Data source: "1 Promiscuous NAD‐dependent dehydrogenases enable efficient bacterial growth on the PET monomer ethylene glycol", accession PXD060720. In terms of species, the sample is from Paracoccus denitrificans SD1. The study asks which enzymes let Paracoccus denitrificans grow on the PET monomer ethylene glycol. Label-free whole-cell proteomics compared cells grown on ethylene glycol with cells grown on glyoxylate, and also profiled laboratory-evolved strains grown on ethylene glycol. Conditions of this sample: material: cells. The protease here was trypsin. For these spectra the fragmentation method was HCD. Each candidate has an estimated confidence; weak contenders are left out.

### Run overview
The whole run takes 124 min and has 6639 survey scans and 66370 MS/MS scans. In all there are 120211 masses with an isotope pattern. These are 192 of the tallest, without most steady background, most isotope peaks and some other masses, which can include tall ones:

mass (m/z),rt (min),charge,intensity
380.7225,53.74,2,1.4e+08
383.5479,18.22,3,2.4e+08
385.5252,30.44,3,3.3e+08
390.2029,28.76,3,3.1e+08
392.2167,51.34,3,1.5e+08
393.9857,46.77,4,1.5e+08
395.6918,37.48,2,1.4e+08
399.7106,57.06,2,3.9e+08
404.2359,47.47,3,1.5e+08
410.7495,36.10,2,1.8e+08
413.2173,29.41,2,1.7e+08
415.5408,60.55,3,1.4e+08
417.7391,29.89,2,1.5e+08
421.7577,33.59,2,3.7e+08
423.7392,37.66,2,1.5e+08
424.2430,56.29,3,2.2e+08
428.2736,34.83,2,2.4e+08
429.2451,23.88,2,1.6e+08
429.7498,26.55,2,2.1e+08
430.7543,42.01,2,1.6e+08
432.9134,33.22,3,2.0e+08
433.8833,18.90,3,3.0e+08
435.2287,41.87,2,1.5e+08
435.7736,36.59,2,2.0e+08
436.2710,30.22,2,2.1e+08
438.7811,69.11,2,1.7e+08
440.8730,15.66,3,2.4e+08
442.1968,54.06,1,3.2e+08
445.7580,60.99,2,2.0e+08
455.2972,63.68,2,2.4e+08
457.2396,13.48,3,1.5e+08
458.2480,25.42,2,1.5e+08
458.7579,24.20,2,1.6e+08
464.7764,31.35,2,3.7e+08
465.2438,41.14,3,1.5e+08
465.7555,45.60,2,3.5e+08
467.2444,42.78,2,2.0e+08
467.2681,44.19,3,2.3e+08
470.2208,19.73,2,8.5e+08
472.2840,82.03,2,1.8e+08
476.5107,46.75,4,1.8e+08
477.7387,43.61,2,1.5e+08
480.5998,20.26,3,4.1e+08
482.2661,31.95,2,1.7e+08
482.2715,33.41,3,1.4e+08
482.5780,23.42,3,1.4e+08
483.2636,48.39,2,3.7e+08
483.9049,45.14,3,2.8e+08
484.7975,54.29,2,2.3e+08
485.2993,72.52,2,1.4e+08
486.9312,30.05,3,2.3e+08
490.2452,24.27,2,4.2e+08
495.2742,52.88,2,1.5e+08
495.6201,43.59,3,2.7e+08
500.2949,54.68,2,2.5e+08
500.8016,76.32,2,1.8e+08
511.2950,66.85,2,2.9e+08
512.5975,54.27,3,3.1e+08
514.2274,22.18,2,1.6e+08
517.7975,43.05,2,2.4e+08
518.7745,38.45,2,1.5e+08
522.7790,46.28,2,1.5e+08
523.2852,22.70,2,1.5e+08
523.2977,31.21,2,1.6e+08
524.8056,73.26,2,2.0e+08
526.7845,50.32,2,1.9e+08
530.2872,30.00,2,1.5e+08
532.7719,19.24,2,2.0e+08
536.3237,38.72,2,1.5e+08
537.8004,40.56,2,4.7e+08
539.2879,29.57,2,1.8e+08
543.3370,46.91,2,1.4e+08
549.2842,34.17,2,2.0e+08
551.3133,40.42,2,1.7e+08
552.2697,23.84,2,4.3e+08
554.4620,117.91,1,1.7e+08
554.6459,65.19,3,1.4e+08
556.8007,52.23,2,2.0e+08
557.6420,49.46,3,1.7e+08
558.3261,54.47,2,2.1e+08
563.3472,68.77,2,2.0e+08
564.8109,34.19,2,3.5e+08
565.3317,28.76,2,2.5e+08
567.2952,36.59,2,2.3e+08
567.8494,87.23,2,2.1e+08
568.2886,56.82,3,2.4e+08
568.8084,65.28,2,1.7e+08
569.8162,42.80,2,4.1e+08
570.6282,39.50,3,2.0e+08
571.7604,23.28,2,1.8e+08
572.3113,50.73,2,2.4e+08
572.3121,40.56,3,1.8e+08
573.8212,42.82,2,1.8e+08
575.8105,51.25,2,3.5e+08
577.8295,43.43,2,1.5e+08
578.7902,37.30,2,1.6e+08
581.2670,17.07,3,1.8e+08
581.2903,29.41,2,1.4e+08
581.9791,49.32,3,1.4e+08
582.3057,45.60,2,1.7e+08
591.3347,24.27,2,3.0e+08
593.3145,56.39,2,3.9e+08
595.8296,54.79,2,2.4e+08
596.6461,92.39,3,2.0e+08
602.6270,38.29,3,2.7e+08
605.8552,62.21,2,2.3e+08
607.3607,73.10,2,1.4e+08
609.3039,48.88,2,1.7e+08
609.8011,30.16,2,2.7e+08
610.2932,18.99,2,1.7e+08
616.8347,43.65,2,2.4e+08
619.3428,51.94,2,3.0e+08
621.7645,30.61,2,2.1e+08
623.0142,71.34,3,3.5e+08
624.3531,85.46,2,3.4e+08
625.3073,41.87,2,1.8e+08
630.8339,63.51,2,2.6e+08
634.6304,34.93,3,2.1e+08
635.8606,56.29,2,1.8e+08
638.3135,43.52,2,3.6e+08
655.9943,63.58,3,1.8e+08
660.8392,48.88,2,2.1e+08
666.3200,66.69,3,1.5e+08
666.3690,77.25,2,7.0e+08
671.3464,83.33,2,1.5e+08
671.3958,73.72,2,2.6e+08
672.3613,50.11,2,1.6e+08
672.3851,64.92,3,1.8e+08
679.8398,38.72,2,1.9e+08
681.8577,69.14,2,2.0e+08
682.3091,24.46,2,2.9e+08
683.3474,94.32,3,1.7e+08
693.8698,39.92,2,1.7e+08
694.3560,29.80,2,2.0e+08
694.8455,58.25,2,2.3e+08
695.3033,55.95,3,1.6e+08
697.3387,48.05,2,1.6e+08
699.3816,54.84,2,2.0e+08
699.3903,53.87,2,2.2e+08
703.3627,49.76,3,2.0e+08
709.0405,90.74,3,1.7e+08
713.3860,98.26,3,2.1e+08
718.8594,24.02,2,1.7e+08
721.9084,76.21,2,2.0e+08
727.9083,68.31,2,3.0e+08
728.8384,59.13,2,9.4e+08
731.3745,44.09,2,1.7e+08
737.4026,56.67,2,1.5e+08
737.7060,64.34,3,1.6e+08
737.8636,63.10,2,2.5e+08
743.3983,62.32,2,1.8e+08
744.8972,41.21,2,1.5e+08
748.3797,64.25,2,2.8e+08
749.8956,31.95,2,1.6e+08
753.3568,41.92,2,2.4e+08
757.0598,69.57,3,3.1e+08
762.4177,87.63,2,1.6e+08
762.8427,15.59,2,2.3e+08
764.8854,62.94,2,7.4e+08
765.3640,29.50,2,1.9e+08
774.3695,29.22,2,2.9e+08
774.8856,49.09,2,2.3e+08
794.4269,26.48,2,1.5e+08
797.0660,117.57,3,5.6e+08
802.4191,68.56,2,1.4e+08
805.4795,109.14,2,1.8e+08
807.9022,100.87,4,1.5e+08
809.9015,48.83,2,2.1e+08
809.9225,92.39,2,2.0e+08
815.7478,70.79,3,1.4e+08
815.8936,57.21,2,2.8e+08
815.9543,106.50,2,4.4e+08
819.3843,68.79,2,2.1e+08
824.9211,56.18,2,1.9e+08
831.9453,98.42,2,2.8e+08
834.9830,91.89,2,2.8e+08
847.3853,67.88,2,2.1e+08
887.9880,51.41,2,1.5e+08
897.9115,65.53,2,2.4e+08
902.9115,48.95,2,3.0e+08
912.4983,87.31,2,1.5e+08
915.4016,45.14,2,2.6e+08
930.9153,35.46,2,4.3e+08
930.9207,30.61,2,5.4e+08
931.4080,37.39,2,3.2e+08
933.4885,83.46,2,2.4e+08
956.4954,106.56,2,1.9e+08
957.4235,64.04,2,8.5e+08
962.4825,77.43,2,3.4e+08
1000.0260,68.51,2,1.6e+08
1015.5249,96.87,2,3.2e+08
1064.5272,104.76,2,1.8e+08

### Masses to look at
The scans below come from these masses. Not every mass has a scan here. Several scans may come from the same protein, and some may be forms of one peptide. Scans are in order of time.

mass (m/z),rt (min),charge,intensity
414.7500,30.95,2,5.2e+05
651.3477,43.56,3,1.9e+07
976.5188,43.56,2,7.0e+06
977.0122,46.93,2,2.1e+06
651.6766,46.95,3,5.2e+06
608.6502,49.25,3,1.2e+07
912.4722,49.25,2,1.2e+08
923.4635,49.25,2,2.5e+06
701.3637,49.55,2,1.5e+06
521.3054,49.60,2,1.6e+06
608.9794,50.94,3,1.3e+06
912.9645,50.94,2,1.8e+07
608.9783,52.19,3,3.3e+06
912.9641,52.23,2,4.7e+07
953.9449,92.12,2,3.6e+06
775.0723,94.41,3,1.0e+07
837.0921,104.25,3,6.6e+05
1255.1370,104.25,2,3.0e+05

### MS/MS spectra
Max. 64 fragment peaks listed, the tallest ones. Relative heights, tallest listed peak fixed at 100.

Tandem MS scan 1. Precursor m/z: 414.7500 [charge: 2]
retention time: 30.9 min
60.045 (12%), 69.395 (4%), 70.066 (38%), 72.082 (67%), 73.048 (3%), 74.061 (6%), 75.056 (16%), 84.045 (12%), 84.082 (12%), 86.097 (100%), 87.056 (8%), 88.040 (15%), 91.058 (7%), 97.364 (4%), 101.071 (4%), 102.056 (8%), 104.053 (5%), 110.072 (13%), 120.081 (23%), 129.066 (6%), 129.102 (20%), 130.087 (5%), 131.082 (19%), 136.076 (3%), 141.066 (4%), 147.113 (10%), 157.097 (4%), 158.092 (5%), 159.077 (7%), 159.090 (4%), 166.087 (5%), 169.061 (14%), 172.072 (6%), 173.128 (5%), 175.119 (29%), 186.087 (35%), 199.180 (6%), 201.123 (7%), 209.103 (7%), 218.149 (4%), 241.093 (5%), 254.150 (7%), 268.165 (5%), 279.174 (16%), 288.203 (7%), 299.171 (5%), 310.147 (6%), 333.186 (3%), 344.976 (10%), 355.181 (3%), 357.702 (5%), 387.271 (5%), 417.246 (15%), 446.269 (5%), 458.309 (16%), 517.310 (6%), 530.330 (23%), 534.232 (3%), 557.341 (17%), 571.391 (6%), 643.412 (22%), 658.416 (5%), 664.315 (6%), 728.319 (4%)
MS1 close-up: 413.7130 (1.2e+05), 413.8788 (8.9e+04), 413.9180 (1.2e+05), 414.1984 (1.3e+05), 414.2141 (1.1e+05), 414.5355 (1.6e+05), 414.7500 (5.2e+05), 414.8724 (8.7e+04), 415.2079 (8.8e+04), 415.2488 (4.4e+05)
Rank 1: GQLIIER
Probability correct: 0.95
Matched peaks:
86.10: immonium L/I
186.09: b2
175.12: y1
530.33: y4
643.41: y5
417.25: y3
169.06: b2-NH3
84.05: immonium E-H2O
102.06: immonium E
299.17: b3
158.09: a2
101.07: immonium Q

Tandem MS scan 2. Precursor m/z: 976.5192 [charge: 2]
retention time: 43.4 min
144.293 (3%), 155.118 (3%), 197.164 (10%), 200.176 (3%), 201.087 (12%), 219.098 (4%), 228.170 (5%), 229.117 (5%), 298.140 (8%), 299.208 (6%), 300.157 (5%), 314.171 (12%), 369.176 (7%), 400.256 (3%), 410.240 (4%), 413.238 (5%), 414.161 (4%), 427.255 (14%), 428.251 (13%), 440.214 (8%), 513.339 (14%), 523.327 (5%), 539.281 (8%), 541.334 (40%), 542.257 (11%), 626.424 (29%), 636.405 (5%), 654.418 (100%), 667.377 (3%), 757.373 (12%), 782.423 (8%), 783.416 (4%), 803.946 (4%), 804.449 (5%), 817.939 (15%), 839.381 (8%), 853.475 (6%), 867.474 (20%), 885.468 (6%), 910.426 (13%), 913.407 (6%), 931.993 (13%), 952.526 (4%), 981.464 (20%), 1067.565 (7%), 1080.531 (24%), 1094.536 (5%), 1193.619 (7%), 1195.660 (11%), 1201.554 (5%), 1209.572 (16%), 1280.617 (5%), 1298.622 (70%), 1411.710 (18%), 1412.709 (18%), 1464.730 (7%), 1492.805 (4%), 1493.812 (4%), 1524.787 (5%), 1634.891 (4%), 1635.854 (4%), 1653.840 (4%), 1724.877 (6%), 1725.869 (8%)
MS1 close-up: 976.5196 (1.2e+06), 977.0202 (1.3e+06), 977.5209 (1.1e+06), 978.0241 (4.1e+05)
Rank 1: KVAEILPSNDKPAEAAVEA
Probability correct: 0.99
Matched peaks:
654.42: b6
1298.62: y13
541.33: b5
626.42: a6
867.47: b17^2+
1412.71: y14 M+1
1411.71: y14
817.94: b16^2+
513.34: a5
427.26: internal-AEIL
428.25: b4
931.99: b18^2+
757.37: y8
201.09: y2-H2O
314.17: internal-AEI
1195.66: b11
542.26: internal-PSNDK
440.21: internal-PAEAA
782.42: b15^2+
539.28: internal-PAEAAV
298.14: internal-PAE
1725.87: y17 M+1
369.18: internal-PAEA
1067.57: b10
1724.88: y17
885.47: y9
299.21: b3
1524.79: y15
636.41: b6-H2O
228.17: b2
1280.62: y13-H2O
300.16: y3-H2O
413.24: internal-VAEI
523.33: b5-H2O
1201.55: y12
229.12: internal-VE
414.16: internal-PSND
410.24: b4-H2O
1493.81: b14 M+1
1634.89: b16
219.10: y2
1492.81: b14
1653.84: y16
200.18: a2
400.26: a4

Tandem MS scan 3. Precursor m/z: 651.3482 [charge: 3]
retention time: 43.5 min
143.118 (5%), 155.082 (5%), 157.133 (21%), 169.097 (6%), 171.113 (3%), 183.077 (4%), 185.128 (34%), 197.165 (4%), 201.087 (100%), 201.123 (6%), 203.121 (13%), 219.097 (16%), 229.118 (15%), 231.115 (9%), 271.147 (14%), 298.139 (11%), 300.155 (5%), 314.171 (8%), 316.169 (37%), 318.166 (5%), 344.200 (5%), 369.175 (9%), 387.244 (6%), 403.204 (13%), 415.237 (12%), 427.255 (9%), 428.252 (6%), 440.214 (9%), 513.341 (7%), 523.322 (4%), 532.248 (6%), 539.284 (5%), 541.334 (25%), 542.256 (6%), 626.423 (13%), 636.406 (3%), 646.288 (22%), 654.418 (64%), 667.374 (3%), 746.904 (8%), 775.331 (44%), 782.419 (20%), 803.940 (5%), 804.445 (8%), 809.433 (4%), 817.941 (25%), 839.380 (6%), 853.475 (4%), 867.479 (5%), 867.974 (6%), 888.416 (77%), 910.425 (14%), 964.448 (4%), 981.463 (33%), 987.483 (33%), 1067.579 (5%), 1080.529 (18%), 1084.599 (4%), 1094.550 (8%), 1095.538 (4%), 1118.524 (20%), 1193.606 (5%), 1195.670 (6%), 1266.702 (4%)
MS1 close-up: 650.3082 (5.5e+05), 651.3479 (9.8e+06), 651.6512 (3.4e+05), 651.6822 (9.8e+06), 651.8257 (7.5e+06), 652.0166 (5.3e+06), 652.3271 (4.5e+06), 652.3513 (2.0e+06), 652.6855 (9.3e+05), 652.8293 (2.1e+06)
Same neutral mass as scan 2, in a different charge state and at about the same time. The peaks in common include that scan's b5, b6, b10, b11, b15^2+, b16^2+, b17^2+ and y2.
Rank 1: KVAEILPSNDKPAEAAVEA
Probability correct: 0.99
Matched peaks:
201.09: y2-H2O
654.42: b6
817.94: b16^2+
541.33: b5
782.42: b15^2+
219.10: y2
626.42: a6
298.14: internal-PAE
440.21: internal-PAEAA
427.26: internal-AEIL
369.18: internal-PAEA
314.17: internal-AEI
746.90: b14^2+
513.34: a5
542.26: internal-PSNDK
1195.67: b11
867.97: b17^2+ M+1
428.25: b4
1067.58: b10
867.48: b17^2+
318.17: y3
539.28: internal-PAEAAV
300.16: y3-H2O
809.43: b16-NH3^2+
523.32: b5-H2O
636.41: b6-H2O
Further peaks fit a co-eluting peptide: ALMVLENEGGNR/2 at m/z 651.82, with b2 185.13, b3 316.17, y4 403.20, b4 415.24, y5 532.25, y6 646.29, y7 775.33, y8 888.42, y9 987.48, y10 1118.52

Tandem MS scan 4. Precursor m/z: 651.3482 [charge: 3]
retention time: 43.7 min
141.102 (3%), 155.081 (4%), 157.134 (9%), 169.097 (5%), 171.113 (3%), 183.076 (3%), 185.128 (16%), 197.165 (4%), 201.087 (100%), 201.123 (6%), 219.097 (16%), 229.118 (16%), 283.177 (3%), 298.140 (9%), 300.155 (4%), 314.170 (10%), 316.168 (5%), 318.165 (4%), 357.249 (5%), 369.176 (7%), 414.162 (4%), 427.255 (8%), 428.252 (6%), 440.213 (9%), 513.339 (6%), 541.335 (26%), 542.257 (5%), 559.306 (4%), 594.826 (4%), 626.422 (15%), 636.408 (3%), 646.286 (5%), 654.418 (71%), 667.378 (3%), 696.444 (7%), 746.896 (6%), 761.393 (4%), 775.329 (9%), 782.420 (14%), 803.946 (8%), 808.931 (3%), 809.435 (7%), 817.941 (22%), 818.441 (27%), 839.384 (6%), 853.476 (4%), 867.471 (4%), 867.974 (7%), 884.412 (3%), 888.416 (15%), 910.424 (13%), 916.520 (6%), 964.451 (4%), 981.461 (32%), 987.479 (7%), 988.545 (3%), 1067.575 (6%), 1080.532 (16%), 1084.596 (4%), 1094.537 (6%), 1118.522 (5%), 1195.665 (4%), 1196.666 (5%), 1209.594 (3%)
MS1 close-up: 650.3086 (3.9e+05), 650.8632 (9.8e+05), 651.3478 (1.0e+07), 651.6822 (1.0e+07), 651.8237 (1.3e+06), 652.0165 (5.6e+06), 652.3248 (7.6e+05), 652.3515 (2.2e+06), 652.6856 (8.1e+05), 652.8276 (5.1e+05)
The same precursor as scan 3 and at about the same time. The peaks in common include that scan's b10, b11, b14^2+, b15^2+, b16^2+, b17^2+, y2 and y3.
Rank 1: KVAEILPSNDKPAEAAVEA
Probability correct: 0.99
Matched peaks:
201.09: y2-H2O
654.42: b6
818.44: b16^2+ M+1
541.34: b5
817.94: b16^2+
219.10: y2
229.12: internal-VE
626.42: a6
782.42: b15^2+
314.17: internal-AEI
440.21: internal-PAEAA
298.14: internal-PAE
427.26: internal-AEIL
369.18: internal-PAEA
867.97: b17^2+ M+1
809.44: b16-NH3^2+
428.25: b4
513.34: a5
746.90: b14^2+
201.12: internal-VE-CO
1067.58: b10
542.26: internal-PSNDK
169.10: internal-PA
1196.67: b11 M+1
1195.67: b11
318.17: y3
414.16: internal-PSND
867.47: b17^2+
300.16: y3-H2O
808.93: b16-H2O^2+
171.11: internal-VA
636.41: b6-H2O
141.10: b3-H2O^2+
Further peaks fit a co-eluting peptide: ALMVLENEGGNR/2 at m/z 651.82, with b2 185.13, b3 316.17, y6 646.29, y7 775.33, y8 888.42, y9 987.48, y10 1118.52

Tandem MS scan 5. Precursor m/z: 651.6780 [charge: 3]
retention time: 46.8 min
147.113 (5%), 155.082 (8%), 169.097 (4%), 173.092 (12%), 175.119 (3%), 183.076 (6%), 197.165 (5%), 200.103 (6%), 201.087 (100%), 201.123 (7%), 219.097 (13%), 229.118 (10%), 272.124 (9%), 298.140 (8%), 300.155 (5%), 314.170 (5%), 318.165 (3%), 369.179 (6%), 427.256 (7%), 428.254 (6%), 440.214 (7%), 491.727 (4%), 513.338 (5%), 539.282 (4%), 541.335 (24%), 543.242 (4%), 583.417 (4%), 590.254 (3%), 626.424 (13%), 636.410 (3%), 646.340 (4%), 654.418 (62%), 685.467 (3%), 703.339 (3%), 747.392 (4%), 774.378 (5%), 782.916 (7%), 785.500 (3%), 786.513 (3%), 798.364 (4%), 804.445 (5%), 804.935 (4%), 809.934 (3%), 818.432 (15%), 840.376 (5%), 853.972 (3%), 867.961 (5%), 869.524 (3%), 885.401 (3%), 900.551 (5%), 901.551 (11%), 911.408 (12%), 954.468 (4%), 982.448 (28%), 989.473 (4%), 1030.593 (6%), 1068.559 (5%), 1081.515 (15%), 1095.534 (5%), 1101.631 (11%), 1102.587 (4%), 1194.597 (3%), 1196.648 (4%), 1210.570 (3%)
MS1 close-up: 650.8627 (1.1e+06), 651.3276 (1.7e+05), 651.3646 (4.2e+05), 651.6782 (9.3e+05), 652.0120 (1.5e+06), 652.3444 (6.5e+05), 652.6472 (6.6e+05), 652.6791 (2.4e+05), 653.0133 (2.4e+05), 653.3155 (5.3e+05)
Against scan 2, this peptide measures about 0.99 Da heavier. The peaks in common include that scan's b4, b5, b6 and y2. Shifted by that mass, divided by the ion's charge: scan 2's b10 to 1068.56, b11 to 1196.65, b15^2+ to 782.92, b16^2+ to 818.43, b17^2+ to 867.96.
Rank 1: KVAEILPSN[+0.9840]DKPAEAAVEA
Probability correct: 0.95
Matched peaks:
201.09: y2-H2O
654.42: b6
541.34: b5
818.43: b16^2+
219.10: y2
626.42: a6
229.12: internal-VE
272.12: internal-AEA
298.14: internal-PAE
440.21: internal-PAEAA
782.92: b15^2+
427.26: internal-AEIL
201.12: internal-VE-CO
428.25: b4
369.18: internal-PAEA
867.96: b17^2+
314.17: internal-AEI
513.34: a5
1068.56: b10
300.16: y3-H2O
747.39: b14^2+
1196.65: b11
169.10: internal-PA
539.28: internal-PAEAAV
543.24: internal-PSN[+0.9840]DK
636.41: b6-H2O
318.17: y3

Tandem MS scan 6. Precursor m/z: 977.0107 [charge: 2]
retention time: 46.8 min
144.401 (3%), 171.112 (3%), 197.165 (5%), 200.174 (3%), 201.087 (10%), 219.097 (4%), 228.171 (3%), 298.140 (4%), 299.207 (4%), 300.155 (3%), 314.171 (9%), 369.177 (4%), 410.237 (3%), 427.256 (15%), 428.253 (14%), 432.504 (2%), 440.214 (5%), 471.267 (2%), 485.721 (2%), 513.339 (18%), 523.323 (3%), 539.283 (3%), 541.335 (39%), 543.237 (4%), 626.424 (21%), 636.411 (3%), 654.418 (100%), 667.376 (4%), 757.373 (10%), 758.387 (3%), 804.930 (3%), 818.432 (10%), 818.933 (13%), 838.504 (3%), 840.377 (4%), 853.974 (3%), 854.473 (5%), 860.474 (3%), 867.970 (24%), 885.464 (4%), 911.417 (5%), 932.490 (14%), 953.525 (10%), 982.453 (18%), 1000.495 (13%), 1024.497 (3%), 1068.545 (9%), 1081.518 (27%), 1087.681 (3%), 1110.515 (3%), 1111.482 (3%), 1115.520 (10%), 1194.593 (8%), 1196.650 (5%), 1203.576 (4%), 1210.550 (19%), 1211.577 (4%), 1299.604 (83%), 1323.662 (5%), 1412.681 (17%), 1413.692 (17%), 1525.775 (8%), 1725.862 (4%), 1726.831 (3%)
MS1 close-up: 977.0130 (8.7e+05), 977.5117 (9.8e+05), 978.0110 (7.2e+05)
The same neutral mass as scan 5, at another charge and at about the same time. Recurring here: scan 5's b4, b5, b6, b10, b11, b16^2+, b17^2+ and y2.
Rank 1: KVAEILPSN[+0.9840]DKPAEAAVEA
Probability correct: 0.99
Matched peaks:
654.42: b6
1299.60: y13
541.34: b5
867.97: b17^2+
626.42: a6
513.34: a5
1413.69: y14 M+1
1412.68: y14
427.26: internal-AEIL
428.25: b4
932.49: b18^2+
1000.50: y10
818.93: b16^2+ M+1
757.37: y8
818.43: b16^2+
953.53: b9
201.09: y2-H2O
1115.52: y11
1068.55: b10
314.17: internal-AEI
1525.78: y15
1196.65: b11
440.21: internal-PAEAA
298.14: internal-PAE
885.46: y9
543.24: internal-PSN[+0.9840]DK
369.18: internal-PAEA
219.10: y2
1725.86: y17
299.21: b3
838.50: b8
539.28: internal-PAEAAV
410.24: b4-H2O
171.11: internal-VA
228.17: b2
200.17: a2
523.32: b5-H2O
300.16: y3-H2O
636.41: b6-H2O

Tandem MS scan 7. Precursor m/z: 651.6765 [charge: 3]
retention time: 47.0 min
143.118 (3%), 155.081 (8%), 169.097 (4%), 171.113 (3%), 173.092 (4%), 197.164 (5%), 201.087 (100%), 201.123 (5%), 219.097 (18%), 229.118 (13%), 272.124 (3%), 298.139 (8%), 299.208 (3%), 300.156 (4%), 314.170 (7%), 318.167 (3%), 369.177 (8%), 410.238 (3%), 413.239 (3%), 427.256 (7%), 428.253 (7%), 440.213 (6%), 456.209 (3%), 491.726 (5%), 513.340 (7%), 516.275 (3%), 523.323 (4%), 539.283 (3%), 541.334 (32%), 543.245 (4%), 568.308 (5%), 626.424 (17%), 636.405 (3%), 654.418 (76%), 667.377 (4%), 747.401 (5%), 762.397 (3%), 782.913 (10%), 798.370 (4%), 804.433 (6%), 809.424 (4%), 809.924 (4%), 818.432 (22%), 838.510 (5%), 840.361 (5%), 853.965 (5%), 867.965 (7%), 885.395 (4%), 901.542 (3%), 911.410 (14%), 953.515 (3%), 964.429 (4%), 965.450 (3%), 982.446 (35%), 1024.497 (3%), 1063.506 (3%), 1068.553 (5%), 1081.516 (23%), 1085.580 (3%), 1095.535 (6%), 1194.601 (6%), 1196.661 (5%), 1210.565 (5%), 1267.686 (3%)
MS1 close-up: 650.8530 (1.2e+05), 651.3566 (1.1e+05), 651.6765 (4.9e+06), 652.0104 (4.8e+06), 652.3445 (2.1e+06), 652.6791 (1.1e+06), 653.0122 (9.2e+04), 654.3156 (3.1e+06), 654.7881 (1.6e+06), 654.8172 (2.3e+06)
The same neutral mass as scan 6, at another charge and at about the same time. Shared peaks include scan 6's b6, b8, b9, b10, b11, b16^2+, b17^2+ and y2.
Rank 1: KVAEILPSN[+0.9840]DKPAEAAVEA
Probability correct: 0.98
Matched peaks:
201.09: y2-H2O
654.42: b6
541.33: b5
818.43: b16^2+
219.10: y2
626.42: a6
229.12: internal-VE
782.91: b15^2+
298.14: internal-PAE
369.18: internal-PAEA
427.26: internal-AEIL
428.25: b4
867.97: b17^2+
314.17: internal-AEI
513.34: a5
440.21: internal-PAEAA
747.40: b14^2+
1068.55: b10
201.12: internal-VE-CO
1196.66: b11
838.51: b8
809.92: b16-NH3^2+
543.25: internal-PSN[+0.9840]DK
169.10: internal-PA
523.32: b5-H2O
300.16: y3-H2O
809.42: b16-H2O^2+
272.12: internal-AEA
413.24: internal-VAEI
299.21: b3
171.11: internal-VA
953.52: b9
318.17: y3
636.41: b6-H2O
456.21: internal-N[+0.9840]DKP
143.12: internal-VA-CO
410.24: b4-H2O
539.28: internal-PAEAAV

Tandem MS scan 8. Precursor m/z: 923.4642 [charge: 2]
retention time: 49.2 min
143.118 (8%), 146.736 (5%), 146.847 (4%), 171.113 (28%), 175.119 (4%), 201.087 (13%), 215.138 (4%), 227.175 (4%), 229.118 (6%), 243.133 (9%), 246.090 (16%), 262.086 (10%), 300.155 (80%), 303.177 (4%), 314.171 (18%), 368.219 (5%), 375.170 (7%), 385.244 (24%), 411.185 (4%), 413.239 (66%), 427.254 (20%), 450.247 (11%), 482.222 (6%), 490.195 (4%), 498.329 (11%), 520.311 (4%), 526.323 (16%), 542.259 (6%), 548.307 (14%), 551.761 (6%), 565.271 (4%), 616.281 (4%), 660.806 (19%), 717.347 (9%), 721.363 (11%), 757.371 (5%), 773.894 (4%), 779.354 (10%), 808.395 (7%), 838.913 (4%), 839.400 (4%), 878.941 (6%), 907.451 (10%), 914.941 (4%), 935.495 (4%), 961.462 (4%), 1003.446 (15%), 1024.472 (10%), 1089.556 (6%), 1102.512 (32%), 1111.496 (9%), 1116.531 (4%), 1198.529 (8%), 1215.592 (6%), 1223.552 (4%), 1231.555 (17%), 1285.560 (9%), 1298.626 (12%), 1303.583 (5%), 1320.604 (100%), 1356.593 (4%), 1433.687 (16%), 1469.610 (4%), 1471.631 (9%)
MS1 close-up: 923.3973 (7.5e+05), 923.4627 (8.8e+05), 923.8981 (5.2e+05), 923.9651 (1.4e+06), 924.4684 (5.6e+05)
Rank 1: VAEILPSNDKPAEAAVEA + a sodium ion in place of a proton (+21.982 Da) (site open)
Probability correct: 0.40
Matched peaks:
1320.60: y13
300.16: b3
413.24: b4
171.11: b2
385.24: a4
427.25: internal-AEIL
660.81: y13^2+
314.17: internal-AEI
1433.69: y14
526.32: b5
201.09: y2-H2O
498.33: a5
717.35: y14^2+
243.13: internal-EI
143.12: a2
878.94: b17^2+
1089.56: b10
229.12: internal-VE
1303.58: y13-NH3
757.37: y8
961.46: b9
215.14: internal-EI-CO
1223.55: y12
227.18: internal-IL
773.89: y15^2+

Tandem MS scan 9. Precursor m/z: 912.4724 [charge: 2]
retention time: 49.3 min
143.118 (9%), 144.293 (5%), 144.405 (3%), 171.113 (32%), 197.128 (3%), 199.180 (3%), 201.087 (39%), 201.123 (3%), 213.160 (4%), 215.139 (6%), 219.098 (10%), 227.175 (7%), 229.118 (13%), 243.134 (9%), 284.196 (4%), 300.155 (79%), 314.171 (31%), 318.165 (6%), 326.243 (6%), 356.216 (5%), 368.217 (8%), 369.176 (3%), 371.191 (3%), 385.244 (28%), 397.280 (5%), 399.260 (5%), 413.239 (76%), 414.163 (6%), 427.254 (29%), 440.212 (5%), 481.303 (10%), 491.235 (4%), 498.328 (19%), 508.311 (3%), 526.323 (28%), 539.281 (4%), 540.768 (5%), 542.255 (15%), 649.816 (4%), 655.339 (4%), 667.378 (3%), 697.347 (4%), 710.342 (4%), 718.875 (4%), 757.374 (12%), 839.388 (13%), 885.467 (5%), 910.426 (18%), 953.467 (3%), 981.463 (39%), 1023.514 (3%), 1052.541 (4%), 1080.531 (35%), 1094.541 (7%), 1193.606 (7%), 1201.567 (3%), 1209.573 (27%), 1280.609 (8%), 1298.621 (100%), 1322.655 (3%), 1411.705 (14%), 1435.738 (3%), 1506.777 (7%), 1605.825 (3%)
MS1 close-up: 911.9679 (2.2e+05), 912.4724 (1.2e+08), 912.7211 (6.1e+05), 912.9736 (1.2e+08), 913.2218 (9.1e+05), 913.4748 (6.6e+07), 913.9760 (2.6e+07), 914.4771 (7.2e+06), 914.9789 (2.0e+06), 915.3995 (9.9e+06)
Compared with scan 3, this peptide measures about 128.09 Da lighter. The peaks in common include scan 3's y2 and y3. Moved by the same mass: scan 3's b4 to 300.16 (b3 here), b5 to 413.24 (b4 here), b6 to 526.32 (b5 here).
Rank 1: VAEILPSNDKPAEAAVEA
Probability correct: 0.99
Matched peaks:
1298.62: y13
300.16: b3
413.24: b4
201.09: y2-H2O
171.11: b2
314.17: internal-AEI
427.25: internal-AEIL
526.32: b5
385.24: a4
498.33: a5
542.26: internal-PSNDK
1411.71: y14
229.12: internal-VE
757.37: y8
219.10: y2
243.13: internal-EI
143.12: a2
1280.61: y13-H2O
1506.78: b15
227.18: internal-IL
318.17: y3
215.14: internal-EI-CO
414.16: internal-PSND
356.22: internal-EIL
885.47: y9
440.21: internal-PAEAA
539.28: internal-PAEAAV
649.82: y13^2+
697.35: y14-H2O^2+
369.18: internal-PAEA
201.12: internal-VE-CO
199.18: internal-IL-CO
1201.57: y12
508.31: b5-H2O
1435.74: b14
371.19: y4-H2O

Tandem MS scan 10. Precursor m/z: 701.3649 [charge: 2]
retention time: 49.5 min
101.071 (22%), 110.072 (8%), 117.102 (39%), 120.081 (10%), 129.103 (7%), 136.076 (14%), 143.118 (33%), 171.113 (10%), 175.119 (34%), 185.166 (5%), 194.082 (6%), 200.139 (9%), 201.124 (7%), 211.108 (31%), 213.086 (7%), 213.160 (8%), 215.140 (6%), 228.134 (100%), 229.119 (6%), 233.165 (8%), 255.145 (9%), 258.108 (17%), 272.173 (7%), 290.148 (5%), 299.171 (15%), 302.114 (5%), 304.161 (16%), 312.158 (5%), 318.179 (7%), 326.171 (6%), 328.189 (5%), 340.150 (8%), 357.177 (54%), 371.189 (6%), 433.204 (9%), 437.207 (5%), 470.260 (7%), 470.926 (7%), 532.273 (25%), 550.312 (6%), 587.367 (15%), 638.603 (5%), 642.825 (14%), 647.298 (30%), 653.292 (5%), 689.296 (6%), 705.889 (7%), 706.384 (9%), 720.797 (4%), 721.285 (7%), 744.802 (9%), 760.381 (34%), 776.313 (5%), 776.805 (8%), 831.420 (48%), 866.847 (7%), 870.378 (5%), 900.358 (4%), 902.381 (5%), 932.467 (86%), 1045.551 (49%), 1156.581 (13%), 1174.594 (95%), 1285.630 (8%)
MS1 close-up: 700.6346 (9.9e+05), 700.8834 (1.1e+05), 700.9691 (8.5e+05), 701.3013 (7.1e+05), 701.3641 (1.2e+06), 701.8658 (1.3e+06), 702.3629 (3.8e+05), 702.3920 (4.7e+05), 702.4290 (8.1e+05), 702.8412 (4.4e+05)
Rank 1: VQELTALDVEER
Probability correct: 0.99
Matched peaks:
228.13: b2
1174.59: y10
932.47: y8
357.18: b3
1045.55: y9
831.42: y7
175.12: y1
760.38: y6
211.11: b2-NH3
647.30: y5
532.27: y4
101.07: immonium Q
258.11: internal-QE
304.16: y2
642.83: y11-H2O^2+
1156.58: y10-H2O
200.14: a2
433.20: y3
1285.63: y11-NH3
340.15: b3-NH3
470.26: b4
201.12: internal-LD-CO
371.19: internal-QEL
215.14: internal-LT
229.12: internal-LD
328.19: internal-LDV

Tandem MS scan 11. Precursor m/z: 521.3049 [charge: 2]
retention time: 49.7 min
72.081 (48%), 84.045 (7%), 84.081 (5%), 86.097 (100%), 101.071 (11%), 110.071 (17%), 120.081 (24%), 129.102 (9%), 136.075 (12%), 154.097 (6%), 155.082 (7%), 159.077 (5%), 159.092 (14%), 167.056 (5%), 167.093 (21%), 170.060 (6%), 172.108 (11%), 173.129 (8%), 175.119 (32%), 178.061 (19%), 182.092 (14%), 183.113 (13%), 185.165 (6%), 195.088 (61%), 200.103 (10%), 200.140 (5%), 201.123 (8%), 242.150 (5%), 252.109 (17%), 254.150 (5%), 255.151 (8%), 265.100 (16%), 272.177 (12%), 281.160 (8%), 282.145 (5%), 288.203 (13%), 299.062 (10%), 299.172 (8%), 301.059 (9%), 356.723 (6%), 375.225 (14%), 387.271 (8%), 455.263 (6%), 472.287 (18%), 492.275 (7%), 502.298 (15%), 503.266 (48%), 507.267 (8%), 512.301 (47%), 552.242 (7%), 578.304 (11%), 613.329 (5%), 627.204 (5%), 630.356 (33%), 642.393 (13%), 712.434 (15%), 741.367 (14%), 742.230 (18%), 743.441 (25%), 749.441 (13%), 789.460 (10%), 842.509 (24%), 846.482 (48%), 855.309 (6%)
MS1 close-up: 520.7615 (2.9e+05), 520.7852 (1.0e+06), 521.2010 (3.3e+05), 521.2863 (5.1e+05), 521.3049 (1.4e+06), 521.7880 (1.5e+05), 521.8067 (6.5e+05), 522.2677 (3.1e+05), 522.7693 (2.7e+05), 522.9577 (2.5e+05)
Rank 1: QAVIQDLVR
Probability correct: 0.99
Matched peaks:
86.10: immonium L/I
72.08: immonium V
512.30: precursor-H2O^2+
630.36: y5
175.12: y1
743.44: y6
842.51: y7
502.30: y4
182.09: b2-H2O
172.11: a2
101.07: a1
200.10: b2
387.27: y3
299.17: b3
281.16: b3-H2O
84.05: immonium Q-NH3
282.15: b3-NH3
613.33: y5-NH3
Further peaks fit a co-eluting peptide: GHGFGIPSLR/2 at m/z 520.79, with b2 195.09, b3 252.11, y2 288.20, y4 472.29, y6 642.39, y7 789.46, y8 846.48

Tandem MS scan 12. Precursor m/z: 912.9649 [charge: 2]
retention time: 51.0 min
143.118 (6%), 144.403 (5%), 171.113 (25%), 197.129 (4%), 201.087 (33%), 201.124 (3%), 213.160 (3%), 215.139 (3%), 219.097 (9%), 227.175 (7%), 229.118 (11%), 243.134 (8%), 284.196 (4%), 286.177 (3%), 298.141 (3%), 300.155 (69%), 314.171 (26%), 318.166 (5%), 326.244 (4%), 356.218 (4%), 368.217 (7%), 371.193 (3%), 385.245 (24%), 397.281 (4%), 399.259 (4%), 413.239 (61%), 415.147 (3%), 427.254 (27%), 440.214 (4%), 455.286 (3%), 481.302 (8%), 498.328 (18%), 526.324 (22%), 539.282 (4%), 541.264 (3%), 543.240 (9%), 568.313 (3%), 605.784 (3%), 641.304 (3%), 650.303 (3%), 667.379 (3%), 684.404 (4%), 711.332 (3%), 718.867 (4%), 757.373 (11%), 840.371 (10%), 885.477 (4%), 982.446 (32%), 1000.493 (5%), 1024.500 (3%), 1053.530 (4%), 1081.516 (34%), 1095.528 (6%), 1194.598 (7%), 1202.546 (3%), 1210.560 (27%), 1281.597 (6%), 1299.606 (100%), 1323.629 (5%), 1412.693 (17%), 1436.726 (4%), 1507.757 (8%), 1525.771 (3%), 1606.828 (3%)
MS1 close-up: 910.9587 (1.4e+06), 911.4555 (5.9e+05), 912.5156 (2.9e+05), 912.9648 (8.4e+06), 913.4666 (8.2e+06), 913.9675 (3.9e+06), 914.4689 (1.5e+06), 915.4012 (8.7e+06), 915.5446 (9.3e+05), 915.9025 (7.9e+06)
Relative to scan 9, this peptide measures about 0.98 Da heavier. Shared peaks include scan 9's b2, b3, b4, b5, y2, y3 and y8. Shifted by that mass, divided by the ion's charge: scan 9's b14 to 1436.73, b15 to 1507.76, y12 to 1202.55, y13 to 1299.61, y13^2+ to 650.30.
Rank 1: VAEILPSN[+0.9840]DKPAEAAVEA
Probability correct: 0.98
Matched peaks:
1299.61: y13
300.16: b3
413.24: b4
201.09: y2-H2O
427.25: internal-AEIL
314.17: internal-AEI
171.11: b2
385.25: a4
526.32: b5
498.33: a5
1412.69: y14
229.12: internal-VE
757.37: y8
543.24: internal-PSN[+0.9840]DK
219.10: y2
1507.76: b15
243.13: internal-EI
227.18: internal-IL
1281.60: y13-H2O
143.12: a2
318.17: y3
1000.49: y10
539.28: internal-PAEAAV
718.87: b14^2+
356.22: internal-EIL
1436.73: b14
440.21: internal-PAEAA
415.15: internal-PSN[+0.9840]D
215.14: internal-EI-CO
1202.55: y12
650.30: y13^2+
371.19: y4-H2O
641.30: y13-H2O^2+
201.12: internal-VE-CO
1525.77: y15
1606.83: b16
298.14: internal-PAE

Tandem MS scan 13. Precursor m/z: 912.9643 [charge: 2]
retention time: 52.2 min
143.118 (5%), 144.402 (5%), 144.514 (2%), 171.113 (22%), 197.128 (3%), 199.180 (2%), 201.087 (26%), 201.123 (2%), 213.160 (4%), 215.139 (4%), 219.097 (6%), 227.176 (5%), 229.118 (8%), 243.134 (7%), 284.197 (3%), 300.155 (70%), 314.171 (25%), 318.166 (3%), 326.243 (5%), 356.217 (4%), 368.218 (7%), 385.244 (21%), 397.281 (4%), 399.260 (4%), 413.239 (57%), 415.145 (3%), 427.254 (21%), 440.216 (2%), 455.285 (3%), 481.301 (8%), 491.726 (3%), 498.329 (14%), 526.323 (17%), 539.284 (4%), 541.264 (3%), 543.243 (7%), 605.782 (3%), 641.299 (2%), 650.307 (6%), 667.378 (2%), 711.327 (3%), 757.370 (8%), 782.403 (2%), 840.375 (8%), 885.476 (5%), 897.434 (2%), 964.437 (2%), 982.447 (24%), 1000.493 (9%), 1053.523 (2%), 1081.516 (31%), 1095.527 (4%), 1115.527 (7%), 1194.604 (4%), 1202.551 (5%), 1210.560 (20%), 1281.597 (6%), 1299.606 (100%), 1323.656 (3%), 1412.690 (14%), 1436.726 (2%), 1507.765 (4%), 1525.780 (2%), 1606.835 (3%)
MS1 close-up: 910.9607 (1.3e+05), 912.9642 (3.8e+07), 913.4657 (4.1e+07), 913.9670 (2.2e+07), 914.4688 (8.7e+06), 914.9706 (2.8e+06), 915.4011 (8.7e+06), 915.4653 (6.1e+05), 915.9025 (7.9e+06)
Same precursor as scan 12. Recurring here: scan 12's y3, y8, y10, y12, y13, y13^2+, y14 and y15.
Rank 1: VAEILPSN[+0.9840]DKPAEAAVEA
Probability correct: 0.99
Matched peaks:
1299.61: y13
300.16: b3
413.24: b4
201.09: y2-H2O
314.17: internal-AEI
171.11: b2
427.25: internal-AEIL
385.24: a4
526.32: b5
1412.69: y14
498.33: a5
1000.49: y10
757.37: y8
229.12: internal-VE
1115.53: y11
543.24: internal-PSN[+0.9840]DK
243.13: internal-EI
1281.60: y13-H2O
650.31: y13^2+
219.10: y2
227.18: internal-IL
1202.55: y12
143.12: a2
885.48: y9
1507.77: b15
215.14: internal-EI-CO
356.22: internal-EIL
539.28: internal-PAEAAV
1606.84: b16
318.17: y3
415.15: internal-PSN[+0.9840]D
199.18: internal-IL-CO
440.22: internal-PAEAA
641.30: y13-H2O^2+
1436.73: b14
201.12: internal-VE-CO
1525.78: y15

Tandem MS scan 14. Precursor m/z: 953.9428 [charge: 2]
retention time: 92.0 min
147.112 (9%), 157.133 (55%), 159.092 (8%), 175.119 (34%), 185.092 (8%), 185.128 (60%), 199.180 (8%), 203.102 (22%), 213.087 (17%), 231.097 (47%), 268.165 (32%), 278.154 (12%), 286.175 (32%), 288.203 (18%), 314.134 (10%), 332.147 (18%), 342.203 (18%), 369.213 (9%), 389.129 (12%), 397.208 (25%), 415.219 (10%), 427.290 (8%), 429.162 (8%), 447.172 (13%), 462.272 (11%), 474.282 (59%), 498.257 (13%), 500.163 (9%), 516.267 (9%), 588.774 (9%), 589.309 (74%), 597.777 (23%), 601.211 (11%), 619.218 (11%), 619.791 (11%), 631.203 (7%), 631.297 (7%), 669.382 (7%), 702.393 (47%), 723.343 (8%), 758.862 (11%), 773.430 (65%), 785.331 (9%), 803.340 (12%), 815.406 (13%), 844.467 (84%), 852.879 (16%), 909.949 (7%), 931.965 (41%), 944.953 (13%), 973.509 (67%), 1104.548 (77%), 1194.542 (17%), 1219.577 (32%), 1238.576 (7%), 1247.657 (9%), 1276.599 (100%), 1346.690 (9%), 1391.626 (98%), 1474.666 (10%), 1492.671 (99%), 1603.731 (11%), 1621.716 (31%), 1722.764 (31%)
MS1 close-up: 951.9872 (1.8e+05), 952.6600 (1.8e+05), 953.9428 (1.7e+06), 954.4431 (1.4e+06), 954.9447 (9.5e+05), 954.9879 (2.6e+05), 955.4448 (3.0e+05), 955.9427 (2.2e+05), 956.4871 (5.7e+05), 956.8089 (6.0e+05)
Rank 1: unidentified

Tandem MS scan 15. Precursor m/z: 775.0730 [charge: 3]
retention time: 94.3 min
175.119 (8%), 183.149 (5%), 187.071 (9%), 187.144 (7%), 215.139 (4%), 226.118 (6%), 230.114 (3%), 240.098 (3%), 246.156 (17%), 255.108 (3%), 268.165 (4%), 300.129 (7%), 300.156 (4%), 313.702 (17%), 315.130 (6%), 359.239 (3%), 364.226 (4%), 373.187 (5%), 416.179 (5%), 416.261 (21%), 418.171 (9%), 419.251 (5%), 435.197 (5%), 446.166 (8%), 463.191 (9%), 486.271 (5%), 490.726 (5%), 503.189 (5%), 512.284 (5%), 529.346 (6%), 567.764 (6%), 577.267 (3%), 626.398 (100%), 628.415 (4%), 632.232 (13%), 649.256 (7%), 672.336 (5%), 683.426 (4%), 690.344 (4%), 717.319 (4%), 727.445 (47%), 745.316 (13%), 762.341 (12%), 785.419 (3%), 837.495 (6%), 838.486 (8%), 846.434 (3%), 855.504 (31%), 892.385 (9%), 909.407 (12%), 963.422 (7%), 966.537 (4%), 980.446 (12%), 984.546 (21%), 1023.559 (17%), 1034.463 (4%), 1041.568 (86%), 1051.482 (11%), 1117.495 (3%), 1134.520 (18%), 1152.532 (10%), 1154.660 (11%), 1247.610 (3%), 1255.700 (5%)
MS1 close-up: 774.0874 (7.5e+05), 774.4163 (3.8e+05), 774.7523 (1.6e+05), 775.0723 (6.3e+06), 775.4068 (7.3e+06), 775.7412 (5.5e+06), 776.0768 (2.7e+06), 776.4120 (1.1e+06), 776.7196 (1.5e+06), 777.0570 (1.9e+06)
Rank 1: no peptide assigned

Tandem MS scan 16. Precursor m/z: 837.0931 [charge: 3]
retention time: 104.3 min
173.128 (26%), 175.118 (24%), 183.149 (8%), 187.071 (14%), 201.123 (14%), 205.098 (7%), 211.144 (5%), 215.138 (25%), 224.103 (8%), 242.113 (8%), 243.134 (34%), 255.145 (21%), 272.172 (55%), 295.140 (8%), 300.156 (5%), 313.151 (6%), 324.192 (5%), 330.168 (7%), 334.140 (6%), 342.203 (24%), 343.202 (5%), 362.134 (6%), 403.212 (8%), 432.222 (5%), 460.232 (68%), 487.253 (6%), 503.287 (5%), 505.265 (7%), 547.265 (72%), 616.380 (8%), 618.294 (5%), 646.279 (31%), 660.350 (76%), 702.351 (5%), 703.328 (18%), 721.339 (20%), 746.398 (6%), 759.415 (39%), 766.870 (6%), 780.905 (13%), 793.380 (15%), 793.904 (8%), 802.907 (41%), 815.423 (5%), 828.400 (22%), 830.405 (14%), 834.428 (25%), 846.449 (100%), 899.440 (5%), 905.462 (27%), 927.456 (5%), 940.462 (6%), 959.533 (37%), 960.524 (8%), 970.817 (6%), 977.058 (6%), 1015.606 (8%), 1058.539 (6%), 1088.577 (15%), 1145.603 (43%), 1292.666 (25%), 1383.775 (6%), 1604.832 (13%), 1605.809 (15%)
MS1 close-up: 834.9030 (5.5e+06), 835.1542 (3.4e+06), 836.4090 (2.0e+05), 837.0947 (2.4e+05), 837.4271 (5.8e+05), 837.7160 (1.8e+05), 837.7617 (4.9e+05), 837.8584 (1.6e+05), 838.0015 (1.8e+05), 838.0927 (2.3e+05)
Rank 1: EIVYSEIAPGSAFGELSVLSGMPR
Probability correct: 0.99
Matched peaks:
846.45: y8
660.35: y6
547.27: y5
460.23: y4
272.17: y2
1145.60: y11
802.91: y16^2+
759.42: y7
959.53: y9
243.13: b2
905.46: b8
173.13: internal-LS-CO
215.14: a2
1292.67: y12
834.43: b7
175.12: y1
342.20: b3
255.15: y2-NH3
721.34: b6
703.33: b6-H2O
1088.58: y10
201.12: internal-LS
187.07: internal-GE
242.11: internal-PGS
224.10: internal-PGS-H2O
403.21: y3
793.90: y16-H2O^2+
505.27: b4
330.17: internal-SEI
205.10: internal-FG
313.15: internal-APGS
487.25: b4-H2O
334.14: internal-FGE
324.19: b3-H2O
300.16: internal-GEL

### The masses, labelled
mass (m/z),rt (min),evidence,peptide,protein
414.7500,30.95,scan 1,GQLIIER,"Putative transcriptional regulator, Crp/Fnr family (A1B7P5)"
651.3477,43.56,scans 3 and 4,KVAEILPSNDKPAEAAVEA,rpsE
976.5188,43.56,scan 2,KVAEILPSNDKPAEAAVEA,rpsE
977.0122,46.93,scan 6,KVAEILPSN[+0.9840]DKPAEAAVEA,rpsE
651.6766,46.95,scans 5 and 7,KVAEILPSN[+0.9840]DKPAEAAVEA,rpsE
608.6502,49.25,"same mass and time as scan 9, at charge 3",VAEILPSNDKPAEAAVEA,rpsE
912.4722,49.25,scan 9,VAEILPSNDKPAEAAVEA,rpsE
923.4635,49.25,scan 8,"VAEILPSNDKPAEAAVEA plus a sodium ion in place of a proton (+21.982 Da), site not determined (only a guess)","rpsE, if the peptide is right"
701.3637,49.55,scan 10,VQELTALDVEER,"Putative transcriptional regulator, Crp/Fnr family (A1B7P5)"
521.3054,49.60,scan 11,QAVIQDLVR,"Putative transcriptional regulator, Crp/Fnr family (A1B7P5)"
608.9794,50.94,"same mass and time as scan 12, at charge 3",VAEILPSN[+0.9840]DKPAEAAVEA,rpsE
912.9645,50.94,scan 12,VAEILPSN[+0.9840]DKPAEAAVEA,rpsE
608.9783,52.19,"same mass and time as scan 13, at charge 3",VAEILPSN[+0.9840]DKPAEAAVEA,rpsE
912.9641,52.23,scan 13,VAEILPSN[+0.9840]DKPAEAAVEA,rpsE
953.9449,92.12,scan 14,unlabelled,-
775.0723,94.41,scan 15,unlabelled,-
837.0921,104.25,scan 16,EIVYSEIAPGSAFGELSVLSGMPR,"Putative transcriptional regulator, Crp/Fnr family (A1B7P5)"
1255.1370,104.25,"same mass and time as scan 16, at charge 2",EIVYSEIAPGSAFGELSVLSGMPR,"Putative transcriptional regulator, Crp/Fnr family (A1B7P5)"

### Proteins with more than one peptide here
- Scans 1, 10, 11 and 16: 4 peptides of Putative transcriptional regulator, Crp/Fnr family (Pden_3468, A1B7P5). These scans cover residues 39-45, 71-94, 126-134 and 143-154 of its 236 residues.
- Scans 2, 3, 4, 5, 6, 7, 9, 12 and 13: 2 peptides of Small ribosomal subunit protein uS5 (rpsE, A1B044). These scans cover residues 170-188 of its 188 residues. Scan 8 may belong here too.